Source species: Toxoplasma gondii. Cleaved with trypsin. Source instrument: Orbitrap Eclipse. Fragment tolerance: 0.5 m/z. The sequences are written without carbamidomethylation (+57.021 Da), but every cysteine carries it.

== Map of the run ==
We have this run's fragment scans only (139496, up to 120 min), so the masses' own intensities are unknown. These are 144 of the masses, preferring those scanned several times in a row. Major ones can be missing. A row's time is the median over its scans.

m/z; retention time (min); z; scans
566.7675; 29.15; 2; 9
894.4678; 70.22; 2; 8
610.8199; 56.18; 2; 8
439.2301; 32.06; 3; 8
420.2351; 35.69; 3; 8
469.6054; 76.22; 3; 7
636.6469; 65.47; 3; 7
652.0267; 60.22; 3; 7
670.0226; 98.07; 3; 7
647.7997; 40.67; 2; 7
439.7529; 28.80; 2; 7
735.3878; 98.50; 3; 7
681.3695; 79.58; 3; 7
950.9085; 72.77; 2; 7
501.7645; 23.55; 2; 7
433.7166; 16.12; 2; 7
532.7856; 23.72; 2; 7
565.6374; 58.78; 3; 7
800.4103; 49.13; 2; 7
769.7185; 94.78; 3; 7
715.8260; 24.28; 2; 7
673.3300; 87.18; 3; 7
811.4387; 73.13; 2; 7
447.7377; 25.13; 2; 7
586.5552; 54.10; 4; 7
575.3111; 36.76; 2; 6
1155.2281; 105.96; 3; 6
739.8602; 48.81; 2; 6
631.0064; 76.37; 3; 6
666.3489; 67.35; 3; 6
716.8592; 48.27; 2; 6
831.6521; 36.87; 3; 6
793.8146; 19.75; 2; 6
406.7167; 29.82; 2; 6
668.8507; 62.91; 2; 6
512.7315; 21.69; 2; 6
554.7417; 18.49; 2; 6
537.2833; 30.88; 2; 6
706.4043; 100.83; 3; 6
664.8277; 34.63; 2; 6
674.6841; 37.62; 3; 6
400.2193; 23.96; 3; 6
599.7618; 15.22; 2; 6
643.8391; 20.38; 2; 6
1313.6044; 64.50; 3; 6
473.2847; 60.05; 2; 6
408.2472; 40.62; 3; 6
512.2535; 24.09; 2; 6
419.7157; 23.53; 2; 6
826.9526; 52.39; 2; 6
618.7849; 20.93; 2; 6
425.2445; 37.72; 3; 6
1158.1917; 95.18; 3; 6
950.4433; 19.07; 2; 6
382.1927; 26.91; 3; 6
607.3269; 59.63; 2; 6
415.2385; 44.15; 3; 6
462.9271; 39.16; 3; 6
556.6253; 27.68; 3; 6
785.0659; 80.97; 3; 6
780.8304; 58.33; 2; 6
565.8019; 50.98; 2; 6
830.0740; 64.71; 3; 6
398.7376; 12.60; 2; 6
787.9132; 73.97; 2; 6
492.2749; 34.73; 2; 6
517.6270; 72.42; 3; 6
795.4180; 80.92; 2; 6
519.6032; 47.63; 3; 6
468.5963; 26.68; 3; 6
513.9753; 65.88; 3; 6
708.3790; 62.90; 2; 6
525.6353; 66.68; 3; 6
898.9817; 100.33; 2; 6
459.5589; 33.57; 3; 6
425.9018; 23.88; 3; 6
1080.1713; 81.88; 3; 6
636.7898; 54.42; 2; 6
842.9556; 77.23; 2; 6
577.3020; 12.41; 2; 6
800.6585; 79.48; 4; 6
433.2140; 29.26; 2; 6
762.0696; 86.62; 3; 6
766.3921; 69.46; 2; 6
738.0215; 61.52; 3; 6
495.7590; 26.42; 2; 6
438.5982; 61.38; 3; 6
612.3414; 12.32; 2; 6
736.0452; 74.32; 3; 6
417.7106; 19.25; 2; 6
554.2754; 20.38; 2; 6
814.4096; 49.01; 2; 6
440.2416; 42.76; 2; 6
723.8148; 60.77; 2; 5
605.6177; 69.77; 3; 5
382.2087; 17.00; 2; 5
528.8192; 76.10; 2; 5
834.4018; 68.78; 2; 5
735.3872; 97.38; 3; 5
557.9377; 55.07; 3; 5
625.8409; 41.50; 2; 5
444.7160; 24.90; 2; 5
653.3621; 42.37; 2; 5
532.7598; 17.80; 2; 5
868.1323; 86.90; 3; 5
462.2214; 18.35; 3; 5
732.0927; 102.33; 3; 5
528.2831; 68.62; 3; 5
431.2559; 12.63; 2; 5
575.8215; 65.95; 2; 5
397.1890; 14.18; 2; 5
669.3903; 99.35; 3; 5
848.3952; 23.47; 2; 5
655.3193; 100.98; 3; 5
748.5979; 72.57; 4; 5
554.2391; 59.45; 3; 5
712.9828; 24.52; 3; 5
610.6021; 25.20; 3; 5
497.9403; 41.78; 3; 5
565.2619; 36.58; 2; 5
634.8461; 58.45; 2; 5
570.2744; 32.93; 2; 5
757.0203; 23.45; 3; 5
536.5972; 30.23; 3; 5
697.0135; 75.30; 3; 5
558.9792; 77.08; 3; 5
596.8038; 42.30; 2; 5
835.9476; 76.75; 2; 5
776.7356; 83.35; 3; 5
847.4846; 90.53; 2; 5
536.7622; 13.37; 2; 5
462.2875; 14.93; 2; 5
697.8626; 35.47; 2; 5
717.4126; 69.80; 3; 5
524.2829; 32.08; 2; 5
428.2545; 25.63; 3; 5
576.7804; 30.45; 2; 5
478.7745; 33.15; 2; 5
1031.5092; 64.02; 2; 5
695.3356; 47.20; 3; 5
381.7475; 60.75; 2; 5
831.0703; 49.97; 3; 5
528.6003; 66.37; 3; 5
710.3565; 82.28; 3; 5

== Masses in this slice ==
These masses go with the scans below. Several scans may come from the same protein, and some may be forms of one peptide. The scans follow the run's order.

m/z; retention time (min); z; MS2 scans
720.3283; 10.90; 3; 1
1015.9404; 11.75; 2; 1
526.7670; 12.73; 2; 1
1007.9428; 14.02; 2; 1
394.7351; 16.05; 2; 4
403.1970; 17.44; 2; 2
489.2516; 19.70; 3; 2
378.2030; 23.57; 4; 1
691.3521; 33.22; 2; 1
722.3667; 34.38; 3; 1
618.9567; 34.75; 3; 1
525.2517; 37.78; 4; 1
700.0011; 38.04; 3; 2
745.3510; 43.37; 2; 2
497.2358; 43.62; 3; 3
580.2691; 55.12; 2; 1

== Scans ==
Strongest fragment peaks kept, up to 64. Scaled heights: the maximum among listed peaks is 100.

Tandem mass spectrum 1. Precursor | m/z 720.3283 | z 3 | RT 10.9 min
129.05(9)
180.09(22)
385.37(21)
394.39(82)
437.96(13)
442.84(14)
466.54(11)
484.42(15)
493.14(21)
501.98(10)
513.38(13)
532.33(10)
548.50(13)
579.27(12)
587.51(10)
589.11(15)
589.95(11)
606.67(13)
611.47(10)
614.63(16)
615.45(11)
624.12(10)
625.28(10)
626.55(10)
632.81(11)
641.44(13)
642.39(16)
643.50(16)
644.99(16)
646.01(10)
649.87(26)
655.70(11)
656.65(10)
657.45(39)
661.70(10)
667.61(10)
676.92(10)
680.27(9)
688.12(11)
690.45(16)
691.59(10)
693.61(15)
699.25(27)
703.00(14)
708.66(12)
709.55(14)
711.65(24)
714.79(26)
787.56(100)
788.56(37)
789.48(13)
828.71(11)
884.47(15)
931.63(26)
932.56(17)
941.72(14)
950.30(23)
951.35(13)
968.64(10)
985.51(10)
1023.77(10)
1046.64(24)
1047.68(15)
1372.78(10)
Proposed peptide: IM(+15.99)DEHNQTQDGSPGTEQKK
Confidence: 99%
From: Brf1p family coiled coil protein (TGME49_232440, A0A125YMJ4)
Ion assignments: 385.37 is y3-H2O; 394.39 is y7++; 437.96 is y8++; 442.84 is b7++; 466.54 is y9++; 532.33 is y4; 548.50 is b9-H2O++; 642.39 is b5; 643.50 is b11++; 690.45 is y6; 691.59 is y6 13C; 693.61 is y13-H2O++; 787.56 is y7; 788.56 is y7 13C; 884.47 is b7; 931.63 is y9; 932.56 is y9 13C; 950.30 is y17++; 985.51 is b8; 1023.77 is y18++; 1046.64 is y10; 1047.68 is y10 13C; 1372.78 is b12

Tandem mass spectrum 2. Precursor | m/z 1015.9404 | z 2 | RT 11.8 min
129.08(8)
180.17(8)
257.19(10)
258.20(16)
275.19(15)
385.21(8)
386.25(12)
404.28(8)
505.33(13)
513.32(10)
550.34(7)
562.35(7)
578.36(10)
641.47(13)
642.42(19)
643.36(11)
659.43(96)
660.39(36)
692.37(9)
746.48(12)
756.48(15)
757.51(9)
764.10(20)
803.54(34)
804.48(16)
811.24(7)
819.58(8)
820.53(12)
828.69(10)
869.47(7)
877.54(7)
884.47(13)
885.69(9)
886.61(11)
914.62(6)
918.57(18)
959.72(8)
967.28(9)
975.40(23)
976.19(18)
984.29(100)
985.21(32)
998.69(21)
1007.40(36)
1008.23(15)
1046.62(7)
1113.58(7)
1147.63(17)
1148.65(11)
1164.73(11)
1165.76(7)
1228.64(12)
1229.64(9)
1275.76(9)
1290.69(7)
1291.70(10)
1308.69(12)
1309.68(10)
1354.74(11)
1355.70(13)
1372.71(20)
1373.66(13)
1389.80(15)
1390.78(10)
Against scan 1, this peptide measures about 128.10 Da lighter. Recurring here: scan 1's b5, b7 and b12. Moved by the same mass: that scan's y4 to 404.28 (y3 here), y6 to 562.35 (y5 here), y7 to 659.43 (y6 here), y9 to 803.54 (y8 here), y10 to 918.57 (y9 here).
Proposed peptide: IM(+15.99)DEHNQTQDGSPGTEQK
Confidence: 99%
From: Brf1p family coiled coil protein (TGME49_232440, A0A125YMJ4)
Ion assignments: 257.19 is y2-H2O; 258.20 is y2-NH3; 275.19 is y2; 386.25 is y3-H2O; 404.28 is y3; 505.33 is b4 or y4; 562.35 is y5; 641.47 is y6-H2O; 642.42 is b5; 643.36 is b5 13C; 659.43 is y6; 660.39 is y6 13C; 746.48 is y7; 756.48 is b6; 757.51 is b6 13C; 764.10 is y14++ or b14++; 803.54 is y8; 804.48 is y8 13C; 828.69 is y15++; 884.47 is b7; 918.57 is y9; 959.72 is y17++; 1007.40 is precursor-H2O++; 1046.62 is y10; 1113.58 is b9; 1147.63 is y11; 1148.65 is y11 13C; 1228.64 is b10; 1229.64 is b10 13C; 1275.76 is y12; 1354.74 is b12-H2O; 1355.70 is b12-NH3; 1372.71 is b12; 1373.66 is b12 13C; 1389.80 is y13; 1390.78 is y13 13C

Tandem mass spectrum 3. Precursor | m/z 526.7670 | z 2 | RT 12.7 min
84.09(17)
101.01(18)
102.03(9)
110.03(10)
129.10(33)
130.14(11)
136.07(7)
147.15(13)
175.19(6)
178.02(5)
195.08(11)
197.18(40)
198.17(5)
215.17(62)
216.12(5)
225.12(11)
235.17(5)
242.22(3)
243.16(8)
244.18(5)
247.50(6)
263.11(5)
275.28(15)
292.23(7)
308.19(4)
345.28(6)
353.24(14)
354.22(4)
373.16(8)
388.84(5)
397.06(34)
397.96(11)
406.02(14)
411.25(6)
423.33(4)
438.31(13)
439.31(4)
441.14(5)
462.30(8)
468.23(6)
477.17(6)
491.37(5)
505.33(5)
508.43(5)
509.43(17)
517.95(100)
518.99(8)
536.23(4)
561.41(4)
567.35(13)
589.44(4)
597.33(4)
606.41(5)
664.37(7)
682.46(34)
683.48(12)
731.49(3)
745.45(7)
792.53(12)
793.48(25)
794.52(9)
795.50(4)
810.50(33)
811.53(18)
Proposed peptide: EIQDEYKK
Confidence: 99%
From: Brf1p family coiled coil protein (TGME49_232440, A0A125YMJ4)
Ion assignments: 129.10 is y1-H2O; 136.07 is Imm-Y; 147.15 is y1; 215.17 is a2; 225.12 is b2-H2O; 243.16 is b2; 275.28 is y2; 353.24 is b3-H2O; 406.02 is y6++; 438.31 is y3; 439.31 is y3 13C; 462.30 is y7++; 468.23 is b4-H2O; 517.95 is precursor-H2O++; 567.35 is y4; 597.33 is b5-H2O; 664.37 is y5-H2O; 682.46 is y5; 683.48 is y5 13C; 792.53 is y6-H2O; 793.48 is y6-NH3; 794.52 is y6-NH3 13C; 810.50 is y6; 811.53 is y6 13C

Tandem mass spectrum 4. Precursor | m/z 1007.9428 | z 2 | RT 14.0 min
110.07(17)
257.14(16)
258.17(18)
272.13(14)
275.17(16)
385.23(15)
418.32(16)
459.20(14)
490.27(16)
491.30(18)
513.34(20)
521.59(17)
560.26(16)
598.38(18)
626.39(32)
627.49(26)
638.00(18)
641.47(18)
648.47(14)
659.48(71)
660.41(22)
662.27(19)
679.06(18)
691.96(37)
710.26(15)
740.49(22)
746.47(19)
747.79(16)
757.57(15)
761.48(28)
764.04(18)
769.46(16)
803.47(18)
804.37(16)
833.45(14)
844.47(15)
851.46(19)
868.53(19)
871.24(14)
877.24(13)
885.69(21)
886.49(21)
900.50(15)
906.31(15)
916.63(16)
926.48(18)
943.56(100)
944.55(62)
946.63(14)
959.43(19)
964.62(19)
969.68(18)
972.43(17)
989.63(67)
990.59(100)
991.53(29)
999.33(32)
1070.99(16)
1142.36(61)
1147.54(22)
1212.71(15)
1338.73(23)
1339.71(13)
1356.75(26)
Relative to scan 2, the neutral mass is about 16.00 Da lighter. Shared peaks include scan 2's y2, y6, y7, y8 and y11. Shifted by that mass: that scan's b5 to 626.39, b6 to 740.49, b7 to 868.53, b10 to 1212.71, b12 to 1356.75.
Proposed peptide: IMDEHNQTQDGSPGTEQK
Confidence: 99%
From: Brf1p family coiled coil protein (TGME49_232440, A0A125YMJ4)
Ion assignments: 110.07 is Imm-H; 275.17 is y2; 598.38 is a5; 626.39 is b5; 641.47 is y6-H2O; 659.48 is y6; 660.41 is y6 13C; 679.06 is b12++; 740.49 is b6; 746.47 is y7; 764.04 is y14++; 803.47 is y8; 851.46 is b7-NH3; 868.53 is b7; 900.50 is y9-H2O; 969.68 is b8; 999.33 is precursor-H2O++; 1147.54 is y11; 1212.71 is b10; 1338.73 is b12-H2O; 1339.71 is b12-H2O 13C; 1356.75 is b12

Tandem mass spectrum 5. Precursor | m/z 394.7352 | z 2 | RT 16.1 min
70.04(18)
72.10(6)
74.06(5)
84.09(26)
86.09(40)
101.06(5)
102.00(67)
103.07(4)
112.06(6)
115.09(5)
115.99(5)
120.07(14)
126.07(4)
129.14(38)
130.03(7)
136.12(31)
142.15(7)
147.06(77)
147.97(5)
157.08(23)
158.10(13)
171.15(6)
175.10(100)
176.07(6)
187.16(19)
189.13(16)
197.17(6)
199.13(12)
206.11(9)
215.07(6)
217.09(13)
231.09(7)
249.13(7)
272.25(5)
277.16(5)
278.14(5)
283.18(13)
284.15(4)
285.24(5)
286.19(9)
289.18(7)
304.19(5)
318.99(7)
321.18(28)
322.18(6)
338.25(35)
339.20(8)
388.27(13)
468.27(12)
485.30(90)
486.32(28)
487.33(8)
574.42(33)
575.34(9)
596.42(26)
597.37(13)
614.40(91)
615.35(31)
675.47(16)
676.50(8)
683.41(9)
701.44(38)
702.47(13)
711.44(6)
Proposed peptide: ITSVVGGR
Confidence: 95%
From: Brf1p family coiled coil protein (TGME49_232440, A0A125YMJ4)
Ion assignments: 72.10 is Imm-V; 157.08 is y1-H2O; 175.10 is y1; 187.16 is a2; 197.17 is b2-H2O; 272.25 is y3-NH3; 289.18 is y3; 338.25 is y7++; 388.27 is y4; 487.33 is y5; 574.42 is y6; 575.34 is y6 13C; 596.42 is b7-H2O; 597.37 is b7-H2O 13C; 614.40 is b7; 615.35 is b7 13C; 675.47 is y7; 676.50 is y7 13C

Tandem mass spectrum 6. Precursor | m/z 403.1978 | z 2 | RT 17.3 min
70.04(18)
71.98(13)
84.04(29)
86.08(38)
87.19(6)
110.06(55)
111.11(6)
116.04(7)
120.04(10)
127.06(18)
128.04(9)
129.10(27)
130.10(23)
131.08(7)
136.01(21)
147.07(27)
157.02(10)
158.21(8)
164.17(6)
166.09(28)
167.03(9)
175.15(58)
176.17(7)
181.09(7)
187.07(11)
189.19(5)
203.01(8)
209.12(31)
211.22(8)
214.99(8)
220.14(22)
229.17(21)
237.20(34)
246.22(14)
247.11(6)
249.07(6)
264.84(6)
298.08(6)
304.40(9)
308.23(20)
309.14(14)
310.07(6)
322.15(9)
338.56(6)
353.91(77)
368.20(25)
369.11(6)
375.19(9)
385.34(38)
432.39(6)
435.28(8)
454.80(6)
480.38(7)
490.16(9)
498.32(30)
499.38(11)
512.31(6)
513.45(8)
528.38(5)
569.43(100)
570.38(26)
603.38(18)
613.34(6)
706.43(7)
Proposed peptide: AMLDEAR
Confidence: 98%
From: Brf1p family coiled coil protein (TGME49_232440, A0A125YMJ4)
Ion assignments: 86.08 is Imm-L/I; 175.15 is y1 or a2; 203.01 is b2; 229.17 is y2-NH3; 246.22 is y2; 298.08 is b3-H2O; 375.19 is y3; 490.16 is y4; 603.38 is y5; 613.34 is b6-H2O

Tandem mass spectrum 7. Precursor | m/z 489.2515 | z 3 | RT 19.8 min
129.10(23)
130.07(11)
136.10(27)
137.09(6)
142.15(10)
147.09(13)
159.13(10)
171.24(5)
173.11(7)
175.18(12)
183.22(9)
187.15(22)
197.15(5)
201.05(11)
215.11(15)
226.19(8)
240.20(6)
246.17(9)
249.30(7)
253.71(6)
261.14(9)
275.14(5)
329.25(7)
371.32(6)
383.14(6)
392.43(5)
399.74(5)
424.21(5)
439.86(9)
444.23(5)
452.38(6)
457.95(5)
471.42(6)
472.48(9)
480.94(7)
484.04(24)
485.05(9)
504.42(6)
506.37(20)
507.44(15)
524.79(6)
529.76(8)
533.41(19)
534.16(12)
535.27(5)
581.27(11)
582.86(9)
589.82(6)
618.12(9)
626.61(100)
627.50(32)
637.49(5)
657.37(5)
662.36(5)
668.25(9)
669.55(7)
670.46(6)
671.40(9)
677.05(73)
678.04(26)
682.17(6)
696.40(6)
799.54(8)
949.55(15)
Proposed peptide: ITSVVGGRDEYNR
Confidence: 99%
From: Brf1p family coiled coil protein (TGME49_232440, A0A125YMJ4)
Ion assignments: 136.10 is Imm-Y; 175.18 is y1; 187.15 is a2; 197.15 is b2-H2O; 215.11 is b2; 452.38 is y3; 484.04 is y8++; 533.41 is y9++; 581.27 is y4; 582.86 is y10++; 626.61 is y11++; 677.05 is y12++; 696.40 is y5

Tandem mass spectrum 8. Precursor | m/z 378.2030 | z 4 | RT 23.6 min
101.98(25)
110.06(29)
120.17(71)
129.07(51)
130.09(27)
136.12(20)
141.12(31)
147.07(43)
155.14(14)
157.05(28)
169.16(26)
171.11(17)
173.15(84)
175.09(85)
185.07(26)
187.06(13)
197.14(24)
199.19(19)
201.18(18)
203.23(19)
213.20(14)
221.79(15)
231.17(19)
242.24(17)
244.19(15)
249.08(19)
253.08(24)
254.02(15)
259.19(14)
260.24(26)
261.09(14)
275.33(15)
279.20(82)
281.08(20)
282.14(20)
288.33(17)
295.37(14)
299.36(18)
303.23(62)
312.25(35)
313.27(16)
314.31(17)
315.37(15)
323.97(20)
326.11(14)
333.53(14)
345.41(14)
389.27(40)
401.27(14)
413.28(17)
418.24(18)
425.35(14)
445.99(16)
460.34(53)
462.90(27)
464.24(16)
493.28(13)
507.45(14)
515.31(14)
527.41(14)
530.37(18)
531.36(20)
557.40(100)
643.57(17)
Proposed peptide: KLGFSSTEEIDKR
Confidence: 99%
From: Brf1p family coiled coil protein (TGME49_232440, A0A125YMJ4)
Ion assignments: 120.17 is Imm-F; 175.09 is y1; 242.24 is b2; 303.23 is y2; 418.24 is y3; 515.31 is b5-H2O; 531.36 is y4

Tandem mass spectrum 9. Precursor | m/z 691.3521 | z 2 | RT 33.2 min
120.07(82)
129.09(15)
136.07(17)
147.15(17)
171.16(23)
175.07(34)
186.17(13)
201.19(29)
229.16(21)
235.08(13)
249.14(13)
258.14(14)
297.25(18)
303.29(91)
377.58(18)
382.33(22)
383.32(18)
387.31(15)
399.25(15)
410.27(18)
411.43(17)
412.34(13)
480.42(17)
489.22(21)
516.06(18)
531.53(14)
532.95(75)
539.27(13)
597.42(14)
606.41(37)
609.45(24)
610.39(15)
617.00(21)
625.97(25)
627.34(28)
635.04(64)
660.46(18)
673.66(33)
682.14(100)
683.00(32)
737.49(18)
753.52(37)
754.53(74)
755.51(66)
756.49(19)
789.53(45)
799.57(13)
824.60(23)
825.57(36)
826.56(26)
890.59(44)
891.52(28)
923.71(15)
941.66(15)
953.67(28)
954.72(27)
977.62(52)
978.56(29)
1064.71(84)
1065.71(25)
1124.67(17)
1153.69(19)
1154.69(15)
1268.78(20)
Relative to scan 8, the neutral mass is about 128.09 Da lighter. Recurring here: scan 8's y1, y2 and y4.
Proposed peptide: LGFSSTEEIDKR
Confidence: 99%
From: Brf1p family coiled coil protein (TGME49_232440, A0A125YMJ4)
Ion assignments: 120.07 is Imm-F; 171.16 is b2; 175.07 is y1; 303.29 is y2; 387.31 is b4-H2O; 531.53 is y4; 532.95 is y9++; 606.41 is y10++; 635.04 is y11++; 660.46 is y5; 682.14 is precursor-H2O++; 789.53 is y6; 890.59 is y7; 891.52 is y7 13C; 977.62 is y8; 978.56 is y8 13C; 1064.71 is y9; 1065.71 is y9 13C; 1268.78 is y11

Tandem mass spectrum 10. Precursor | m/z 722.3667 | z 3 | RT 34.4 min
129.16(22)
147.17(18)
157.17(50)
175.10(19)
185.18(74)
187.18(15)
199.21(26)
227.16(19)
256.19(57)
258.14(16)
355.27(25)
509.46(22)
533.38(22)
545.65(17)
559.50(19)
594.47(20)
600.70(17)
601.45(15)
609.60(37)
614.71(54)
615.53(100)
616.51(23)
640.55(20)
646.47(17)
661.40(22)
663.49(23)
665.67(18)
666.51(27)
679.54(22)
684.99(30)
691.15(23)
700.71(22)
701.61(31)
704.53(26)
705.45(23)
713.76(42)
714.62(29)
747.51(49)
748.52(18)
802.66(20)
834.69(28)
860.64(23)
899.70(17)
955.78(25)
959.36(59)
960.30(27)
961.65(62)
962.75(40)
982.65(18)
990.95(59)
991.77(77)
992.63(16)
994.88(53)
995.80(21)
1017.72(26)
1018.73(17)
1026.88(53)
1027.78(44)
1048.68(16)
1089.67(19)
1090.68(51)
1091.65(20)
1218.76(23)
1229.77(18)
Proposed peptide: IAALEHSM(+15.99)M(+15.99)TSTLTLKEEK
Confidence: 99%
From: Brf1p family coiled coil protein (TGME49_232440, A0A125YMJ4)
Ion assignments: 129.16 is y1-H2O; 147.17 is y1; 157.17 is a2; 185.18 is b2; 256.19 is b3; 533.38 is y4; 559.50 is b10++; 646.47 is y5; 661.40 is y17+++; 684.99 is y18+++; 747.51 is y6; 748.52 is y6 13C; 834.69 is y14++; 860.64 is y7; 955.78 is y16++; 961.65 is y8; 962.75 is y8 13C; 990.95 is y17++; 1017.72 is y18-H2O++; 1026.88 is y18++; 1048.68 is y9

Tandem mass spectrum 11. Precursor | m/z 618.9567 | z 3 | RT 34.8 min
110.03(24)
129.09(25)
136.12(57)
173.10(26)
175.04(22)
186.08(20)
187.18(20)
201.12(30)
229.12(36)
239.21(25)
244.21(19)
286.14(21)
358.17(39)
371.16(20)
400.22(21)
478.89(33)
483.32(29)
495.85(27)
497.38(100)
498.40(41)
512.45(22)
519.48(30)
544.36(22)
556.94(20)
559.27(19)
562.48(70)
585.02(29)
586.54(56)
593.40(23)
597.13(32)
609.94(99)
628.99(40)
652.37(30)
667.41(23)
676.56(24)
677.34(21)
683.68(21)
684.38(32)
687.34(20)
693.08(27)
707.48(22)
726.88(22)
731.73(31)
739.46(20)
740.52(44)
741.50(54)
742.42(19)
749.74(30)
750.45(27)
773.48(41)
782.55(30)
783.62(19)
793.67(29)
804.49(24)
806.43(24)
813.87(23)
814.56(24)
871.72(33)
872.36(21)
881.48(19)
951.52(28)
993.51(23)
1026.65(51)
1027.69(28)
Proposed peptide: LDELQAQM(+15.99)DKYEAER
Confidence: 99%
From: Brf1p family coiled coil protein (TGME49_232440, A0A125YMJ4)
Ion assignments: 136.12 is Imm-Y; 175.04 is y1; 201.12 is a2; 229.12 is b2; 286.14 is y2-H2O; 358.17 is b3; 593.40 is y9++; 628.99 is y10++; 652.37 is b6-H2O; 667.41 is y5 or b11-H2O++; 676.56 is b11++; 693.08 is y11++; 749.74 is y12++; 813.87 is y13++; 871.72 is y14++

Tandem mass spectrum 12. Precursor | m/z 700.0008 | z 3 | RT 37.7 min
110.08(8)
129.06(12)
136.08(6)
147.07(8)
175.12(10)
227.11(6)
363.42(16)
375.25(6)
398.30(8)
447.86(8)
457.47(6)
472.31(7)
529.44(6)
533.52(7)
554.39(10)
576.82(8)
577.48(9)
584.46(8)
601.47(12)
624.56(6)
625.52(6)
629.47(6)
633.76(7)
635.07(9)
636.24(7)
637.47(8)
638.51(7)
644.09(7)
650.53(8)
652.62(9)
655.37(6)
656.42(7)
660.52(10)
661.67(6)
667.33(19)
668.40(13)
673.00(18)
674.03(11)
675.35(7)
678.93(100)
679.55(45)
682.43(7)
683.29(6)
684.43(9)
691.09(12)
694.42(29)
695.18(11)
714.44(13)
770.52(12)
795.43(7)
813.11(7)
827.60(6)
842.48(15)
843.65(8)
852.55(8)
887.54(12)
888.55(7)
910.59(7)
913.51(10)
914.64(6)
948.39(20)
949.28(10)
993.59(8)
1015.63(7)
Compared with scan 11, this peptide measures about 243.13 Da heavier. Shared peaks include scan 11's y1. Moved by the same mass: scan 11's b2 to 472.31 (b4 here), b3 to 601.47 (b5 here).
Proposed peptide: SRLDELQAQM(+15.99)DKYEAER
Confidence: 99%
From: Brf1p family coiled coil protein (TGME49_232440, A0A125YMJ4)
Ion assignments: 136.08 is Imm-Y; 175.12 is y1; 227.11 is b2-NH3; 375.25 is y3; 398.30 is y6++; 457.47 is b8++; 472.31 is b4; 529.44 is y8++; 601.47 is b5; 652.62 is b11++; 667.33 is y5; 694.42 is precursor-H2O+++; 714.44 is b6; 795.43 is y6; 842.48 is b7; 843.65 is b7 13C; 910.59 is y7; 913.51 is b8; 914.64 is b8 13C

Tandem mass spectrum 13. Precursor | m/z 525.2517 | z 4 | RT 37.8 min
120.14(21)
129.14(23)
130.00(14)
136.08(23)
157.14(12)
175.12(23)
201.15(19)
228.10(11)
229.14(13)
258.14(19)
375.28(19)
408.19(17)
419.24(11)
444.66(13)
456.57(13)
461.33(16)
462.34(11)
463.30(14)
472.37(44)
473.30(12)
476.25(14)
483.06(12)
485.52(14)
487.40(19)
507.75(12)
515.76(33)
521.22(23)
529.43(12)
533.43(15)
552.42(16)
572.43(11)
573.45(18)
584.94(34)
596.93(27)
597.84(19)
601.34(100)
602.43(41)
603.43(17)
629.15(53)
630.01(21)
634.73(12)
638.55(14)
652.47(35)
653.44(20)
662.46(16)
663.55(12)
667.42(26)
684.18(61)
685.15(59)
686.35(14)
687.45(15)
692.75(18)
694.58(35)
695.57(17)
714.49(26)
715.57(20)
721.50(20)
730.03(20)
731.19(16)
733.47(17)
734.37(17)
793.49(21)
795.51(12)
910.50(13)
Same neutral mass as scan 12, at another charge and at about the same time. Shared peaks include that scan's b6, b11++, y1, y3, y5, y6, y7 and y8++.
Proposed peptide: SRLDELQAQM(+15.99)DKYEAER
Confidence: 99%
From: Brf1p family coiled coil protein (TGME49_232440, A0A125YMJ4)
Ion assignments: 136.08 is Imm-Y; 175.12 is y1; 375.28 is y3; 472.37 is b4; 473.30 is b4 13C; 529.43 is y8++; 601.34 is b5; 602.43 is b5 13C; 629.15 is y10++; 652.47 is b11++; 667.42 is y5; 714.49 is b6; 795.51 is y6; 910.50 is y7

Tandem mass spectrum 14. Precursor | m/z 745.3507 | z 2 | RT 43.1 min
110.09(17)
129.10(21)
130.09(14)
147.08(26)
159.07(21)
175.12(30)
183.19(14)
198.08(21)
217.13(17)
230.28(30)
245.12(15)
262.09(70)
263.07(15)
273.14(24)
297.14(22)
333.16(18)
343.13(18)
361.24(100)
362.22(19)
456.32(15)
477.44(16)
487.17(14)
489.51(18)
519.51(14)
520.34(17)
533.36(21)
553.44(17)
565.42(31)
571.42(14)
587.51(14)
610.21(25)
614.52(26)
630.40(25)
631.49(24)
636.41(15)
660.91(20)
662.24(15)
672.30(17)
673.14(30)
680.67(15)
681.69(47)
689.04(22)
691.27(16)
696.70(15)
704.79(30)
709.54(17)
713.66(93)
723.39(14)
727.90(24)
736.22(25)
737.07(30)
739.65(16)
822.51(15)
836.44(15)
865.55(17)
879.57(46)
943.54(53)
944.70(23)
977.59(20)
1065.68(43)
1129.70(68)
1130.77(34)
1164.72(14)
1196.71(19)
Proposed peptide: M(+15.99)NVWGNHDLLM(+15.99)K
Confidence: 99%
From: Cytochrome C oxidase subunit IIa, putative (TGME49_226590, S8EUP1)
Ion assignments: 110.09 is Imm-H; 129.10 is y1-H2O; 147.08 is y1; 159.07 is Imm-W; 245.12 is b2-NH3; 262.09 is b2; 333.16 is a3; 343.13 is b3-H2O; 361.24 is b3; 362.22 is b3 13C; 520.34 is y4; 565.42 is y9++; 736.22 is precursor-H2O++; 943.54 is y8; 944.70 is y8 13C; 1129.70 is y9; 1130.77 is y9 13C; 1196.71 is b10

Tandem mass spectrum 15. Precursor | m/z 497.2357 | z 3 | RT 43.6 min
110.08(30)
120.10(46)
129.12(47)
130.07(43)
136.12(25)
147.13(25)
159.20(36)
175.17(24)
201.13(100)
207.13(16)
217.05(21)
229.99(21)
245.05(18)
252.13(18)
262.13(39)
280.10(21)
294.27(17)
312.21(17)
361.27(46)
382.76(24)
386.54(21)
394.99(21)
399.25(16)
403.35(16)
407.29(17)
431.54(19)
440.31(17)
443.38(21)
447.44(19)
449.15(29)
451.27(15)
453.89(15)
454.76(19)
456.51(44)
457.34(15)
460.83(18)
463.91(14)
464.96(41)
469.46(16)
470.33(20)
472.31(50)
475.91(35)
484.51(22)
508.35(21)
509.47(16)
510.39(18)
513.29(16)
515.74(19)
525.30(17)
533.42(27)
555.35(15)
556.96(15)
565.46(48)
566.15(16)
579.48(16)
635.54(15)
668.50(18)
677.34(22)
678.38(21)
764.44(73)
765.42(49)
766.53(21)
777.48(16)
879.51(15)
Same neutral mass as scan 14, at another charge. Recurring here: that scan's b2, b3, y1 and y9++.
Proposed peptide: M(+15.99)NVWGNHDLLM(+15.99)K
Confidence: 99%
From: Cytochrome C oxidase subunit IIa, putative (TGME49_226590, S8EUP1)
Ion assignments: 110.08 is Imm-H; 120.10 is a1; 129.12 is y1-H2O; 147.13 is y1; 159.20 is Imm-W; 245.05 is b2-NH3; 262.13 is b2; 294.27 is y2; 361.27 is b3; 407.29 is y3; 472.31 is y8++; 533.42 is b9-H2O++; 565.46 is y9++; 635.54 is y5

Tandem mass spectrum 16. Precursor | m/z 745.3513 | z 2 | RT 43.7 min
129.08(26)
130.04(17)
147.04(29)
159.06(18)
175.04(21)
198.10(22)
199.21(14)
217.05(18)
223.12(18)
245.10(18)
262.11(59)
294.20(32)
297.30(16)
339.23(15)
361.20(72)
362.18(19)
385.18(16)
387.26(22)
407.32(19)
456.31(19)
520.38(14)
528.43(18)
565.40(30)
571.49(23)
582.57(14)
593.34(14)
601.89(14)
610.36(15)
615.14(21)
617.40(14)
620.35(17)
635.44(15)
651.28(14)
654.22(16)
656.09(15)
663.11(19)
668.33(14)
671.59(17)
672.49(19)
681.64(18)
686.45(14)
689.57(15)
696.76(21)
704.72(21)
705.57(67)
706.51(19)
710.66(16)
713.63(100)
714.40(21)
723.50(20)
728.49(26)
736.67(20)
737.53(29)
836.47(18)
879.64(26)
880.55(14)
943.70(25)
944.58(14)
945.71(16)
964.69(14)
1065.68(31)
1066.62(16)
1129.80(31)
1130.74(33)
Same precursor as scan 14. Shared peaks include scan 14's b2, b3, y1, y4, y8, y9 and y9++.
Proposed peptide: M(+15.99)NVWGNHDLLM(+15.99)K
Confidence: 99%
From: Cytochrome C oxidase subunit IIa, putative (TGME49_226590, S8EUP1)
Ion assignments: 129.08 is y1-H2O; 147.04 is y1; 159.06 is Imm-W; 245.10 is b2-NH3; 262.11 is b2; 294.20 is y2; 361.20 is b3; 362.18 is b3 13C; 407.32 is y3; 520.38 is y4; 565.40 is y9++; 615.14 is y10++; 617.40 is y5-H2O; 635.44 is y5; 736.67 is precursor-H2O++; 943.70 is y8; 944.58 is y8 13C; 1129.80 is y9

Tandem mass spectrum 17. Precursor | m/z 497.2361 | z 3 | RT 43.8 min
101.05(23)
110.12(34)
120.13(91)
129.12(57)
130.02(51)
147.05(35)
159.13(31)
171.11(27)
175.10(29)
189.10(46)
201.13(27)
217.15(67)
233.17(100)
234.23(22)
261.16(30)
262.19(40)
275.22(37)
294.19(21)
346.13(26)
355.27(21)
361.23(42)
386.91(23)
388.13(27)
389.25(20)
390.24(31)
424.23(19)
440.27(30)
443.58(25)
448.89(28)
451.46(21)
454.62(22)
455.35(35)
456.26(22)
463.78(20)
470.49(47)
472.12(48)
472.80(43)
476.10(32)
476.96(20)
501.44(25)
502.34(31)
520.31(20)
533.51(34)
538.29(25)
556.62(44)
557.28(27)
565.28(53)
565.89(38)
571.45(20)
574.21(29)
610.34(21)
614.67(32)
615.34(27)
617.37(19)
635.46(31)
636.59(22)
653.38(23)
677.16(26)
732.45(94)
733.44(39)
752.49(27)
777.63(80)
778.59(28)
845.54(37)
Same neutral mass as scan 14, in a different charge state. Shared peaks include scan 14's b2, b3, y1, y4 and y9++.
Proposed peptide: M(+15.99)NVWGNHDLLM(+15.99)K
Confidence: 99%
From: Cytochrome C oxidase subunit IIa, putative (TGME49_226590, S8EUP1)
Ion assignments: 110.12 is Imm-H; 120.13 is a1; 129.12 is y1-H2O; 147.05 is y1; 159.13 is Imm-W; 262.19 is b2; 294.19 is y2; 361.23 is b3; 386.91 is y6++; 472.12 is y8++; 502.34 is y4-H2O; 520.31 is y4; 565.28 is y9++; 617.37 is y5-H2O; 635.46 is y5

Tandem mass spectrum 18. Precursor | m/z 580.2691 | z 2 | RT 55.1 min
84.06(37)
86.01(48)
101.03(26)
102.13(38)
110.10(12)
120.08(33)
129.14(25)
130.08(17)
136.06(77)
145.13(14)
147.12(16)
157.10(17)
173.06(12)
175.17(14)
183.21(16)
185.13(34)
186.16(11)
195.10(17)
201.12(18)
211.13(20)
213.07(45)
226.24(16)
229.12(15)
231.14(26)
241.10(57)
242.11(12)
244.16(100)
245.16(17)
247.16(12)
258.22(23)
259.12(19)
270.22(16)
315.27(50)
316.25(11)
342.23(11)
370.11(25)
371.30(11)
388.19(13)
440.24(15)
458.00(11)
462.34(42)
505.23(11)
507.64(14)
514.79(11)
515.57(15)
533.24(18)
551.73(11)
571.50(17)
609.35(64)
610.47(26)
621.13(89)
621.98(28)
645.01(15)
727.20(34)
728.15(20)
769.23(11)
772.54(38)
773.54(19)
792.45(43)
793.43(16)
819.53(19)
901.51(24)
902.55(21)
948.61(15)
Proposed peptide: EEEYFFAPK
Confidence: 99%
From: Brf1p family coiled coil protein (TGME49_232440, A0A125YMJ4)
Ion assignments: 102.13 is a1; 120.08 is Imm-F; 129.14 is y1-H2O; 136.06 is Imm-Y; 147.12 is y1; 226.24 is y2-H2O; 231.14 is a2; 241.10 is b2-H2O; 244.16 is y2; 259.12 is b2; 315.27 is y3; 370.11 is b3-H2O; 388.19 is b3; 462.34 is y4; 533.24 is b4-H2O; 571.50 is precursor-H2O++; 609.35 is y5; 610.47 is y5 13C; 772.54 is y6; 773.54 is y6 13C; 901.51 is y7

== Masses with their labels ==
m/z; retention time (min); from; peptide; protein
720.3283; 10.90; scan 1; IM(+15.99)DEHNQTQDGSPGTEQKK; Brf1p family coiled coil protein (A0A125YMJ4)
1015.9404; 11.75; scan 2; IM(+15.99)DEHNQTQDGSPGTEQK; Brf1p family coiled coil protein (A0A125YMJ4)
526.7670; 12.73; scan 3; EIQDEYKK; Brf1p family coiled coil protein (A0A125YMJ4)
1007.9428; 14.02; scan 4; IMDEHNQTQDGSPGTEQK; Brf1p family coiled coil protein (A0A125YMJ4)
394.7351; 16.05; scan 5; ITSVVGGR; Brf1p family coiled coil protein (A0A125YMJ4)
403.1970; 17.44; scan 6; AMLDEAR; Brf1p family coiled coil protein (A0A125YMJ4)
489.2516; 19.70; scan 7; ITSVVGGRDEYNR; Brf1p family coiled coil protein (A0A125YMJ4)
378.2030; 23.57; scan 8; KLGFSSTEEIDKR; Brf1p family coiled coil protein (A0A125YMJ4)
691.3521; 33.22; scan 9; LGFSSTEEIDKR; Brf1p family coiled coil protein (A0A125YMJ4)
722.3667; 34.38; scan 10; IAALEHSM(+15.99)M(+15.99)TSTLTLKEEK; Brf1p family coiled coil protein (A0A125YMJ4)
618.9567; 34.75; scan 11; LDELQAQM(+15.99)DKYEAER; Brf1p family coiled coil protein (A0A125YMJ4)
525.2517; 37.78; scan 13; SRLDELQAQM(+15.99)DKYEAER; Brf1p family coiled coil protein (A0A125YMJ4)
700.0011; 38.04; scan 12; SRLDELQAQM(+15.99)DKYEAER; Brf1p family coiled coil protein (A0A125YMJ4)
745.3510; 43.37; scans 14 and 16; M(+15.99)NVWGNHDLLM(+15.99)K; Cytochrome C oxidase subunit IIa, putative (S8EUP1)
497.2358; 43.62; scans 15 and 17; M(+15.99)NVWGNHDLLM(+15.99)K; Cytochrome C oxidase subunit IIa, putative (S8EUP1)
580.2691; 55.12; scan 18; EEEYFFAPK; Brf1p family coiled coil protein (A0A125YMJ4)

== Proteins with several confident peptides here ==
- Scans 1, 2, 3, 4, 5, 6, 7, 8, 9, 10, 11, 12, 13 and 18: 12 peptides of Brf1p family coiled coil protein (TGME49_232440, A0A125YMJ4). These scans cover residues 56-68, 75-91, 118-149, 188-194, 248-255, 320-338 and 357-365 of its 468 residues.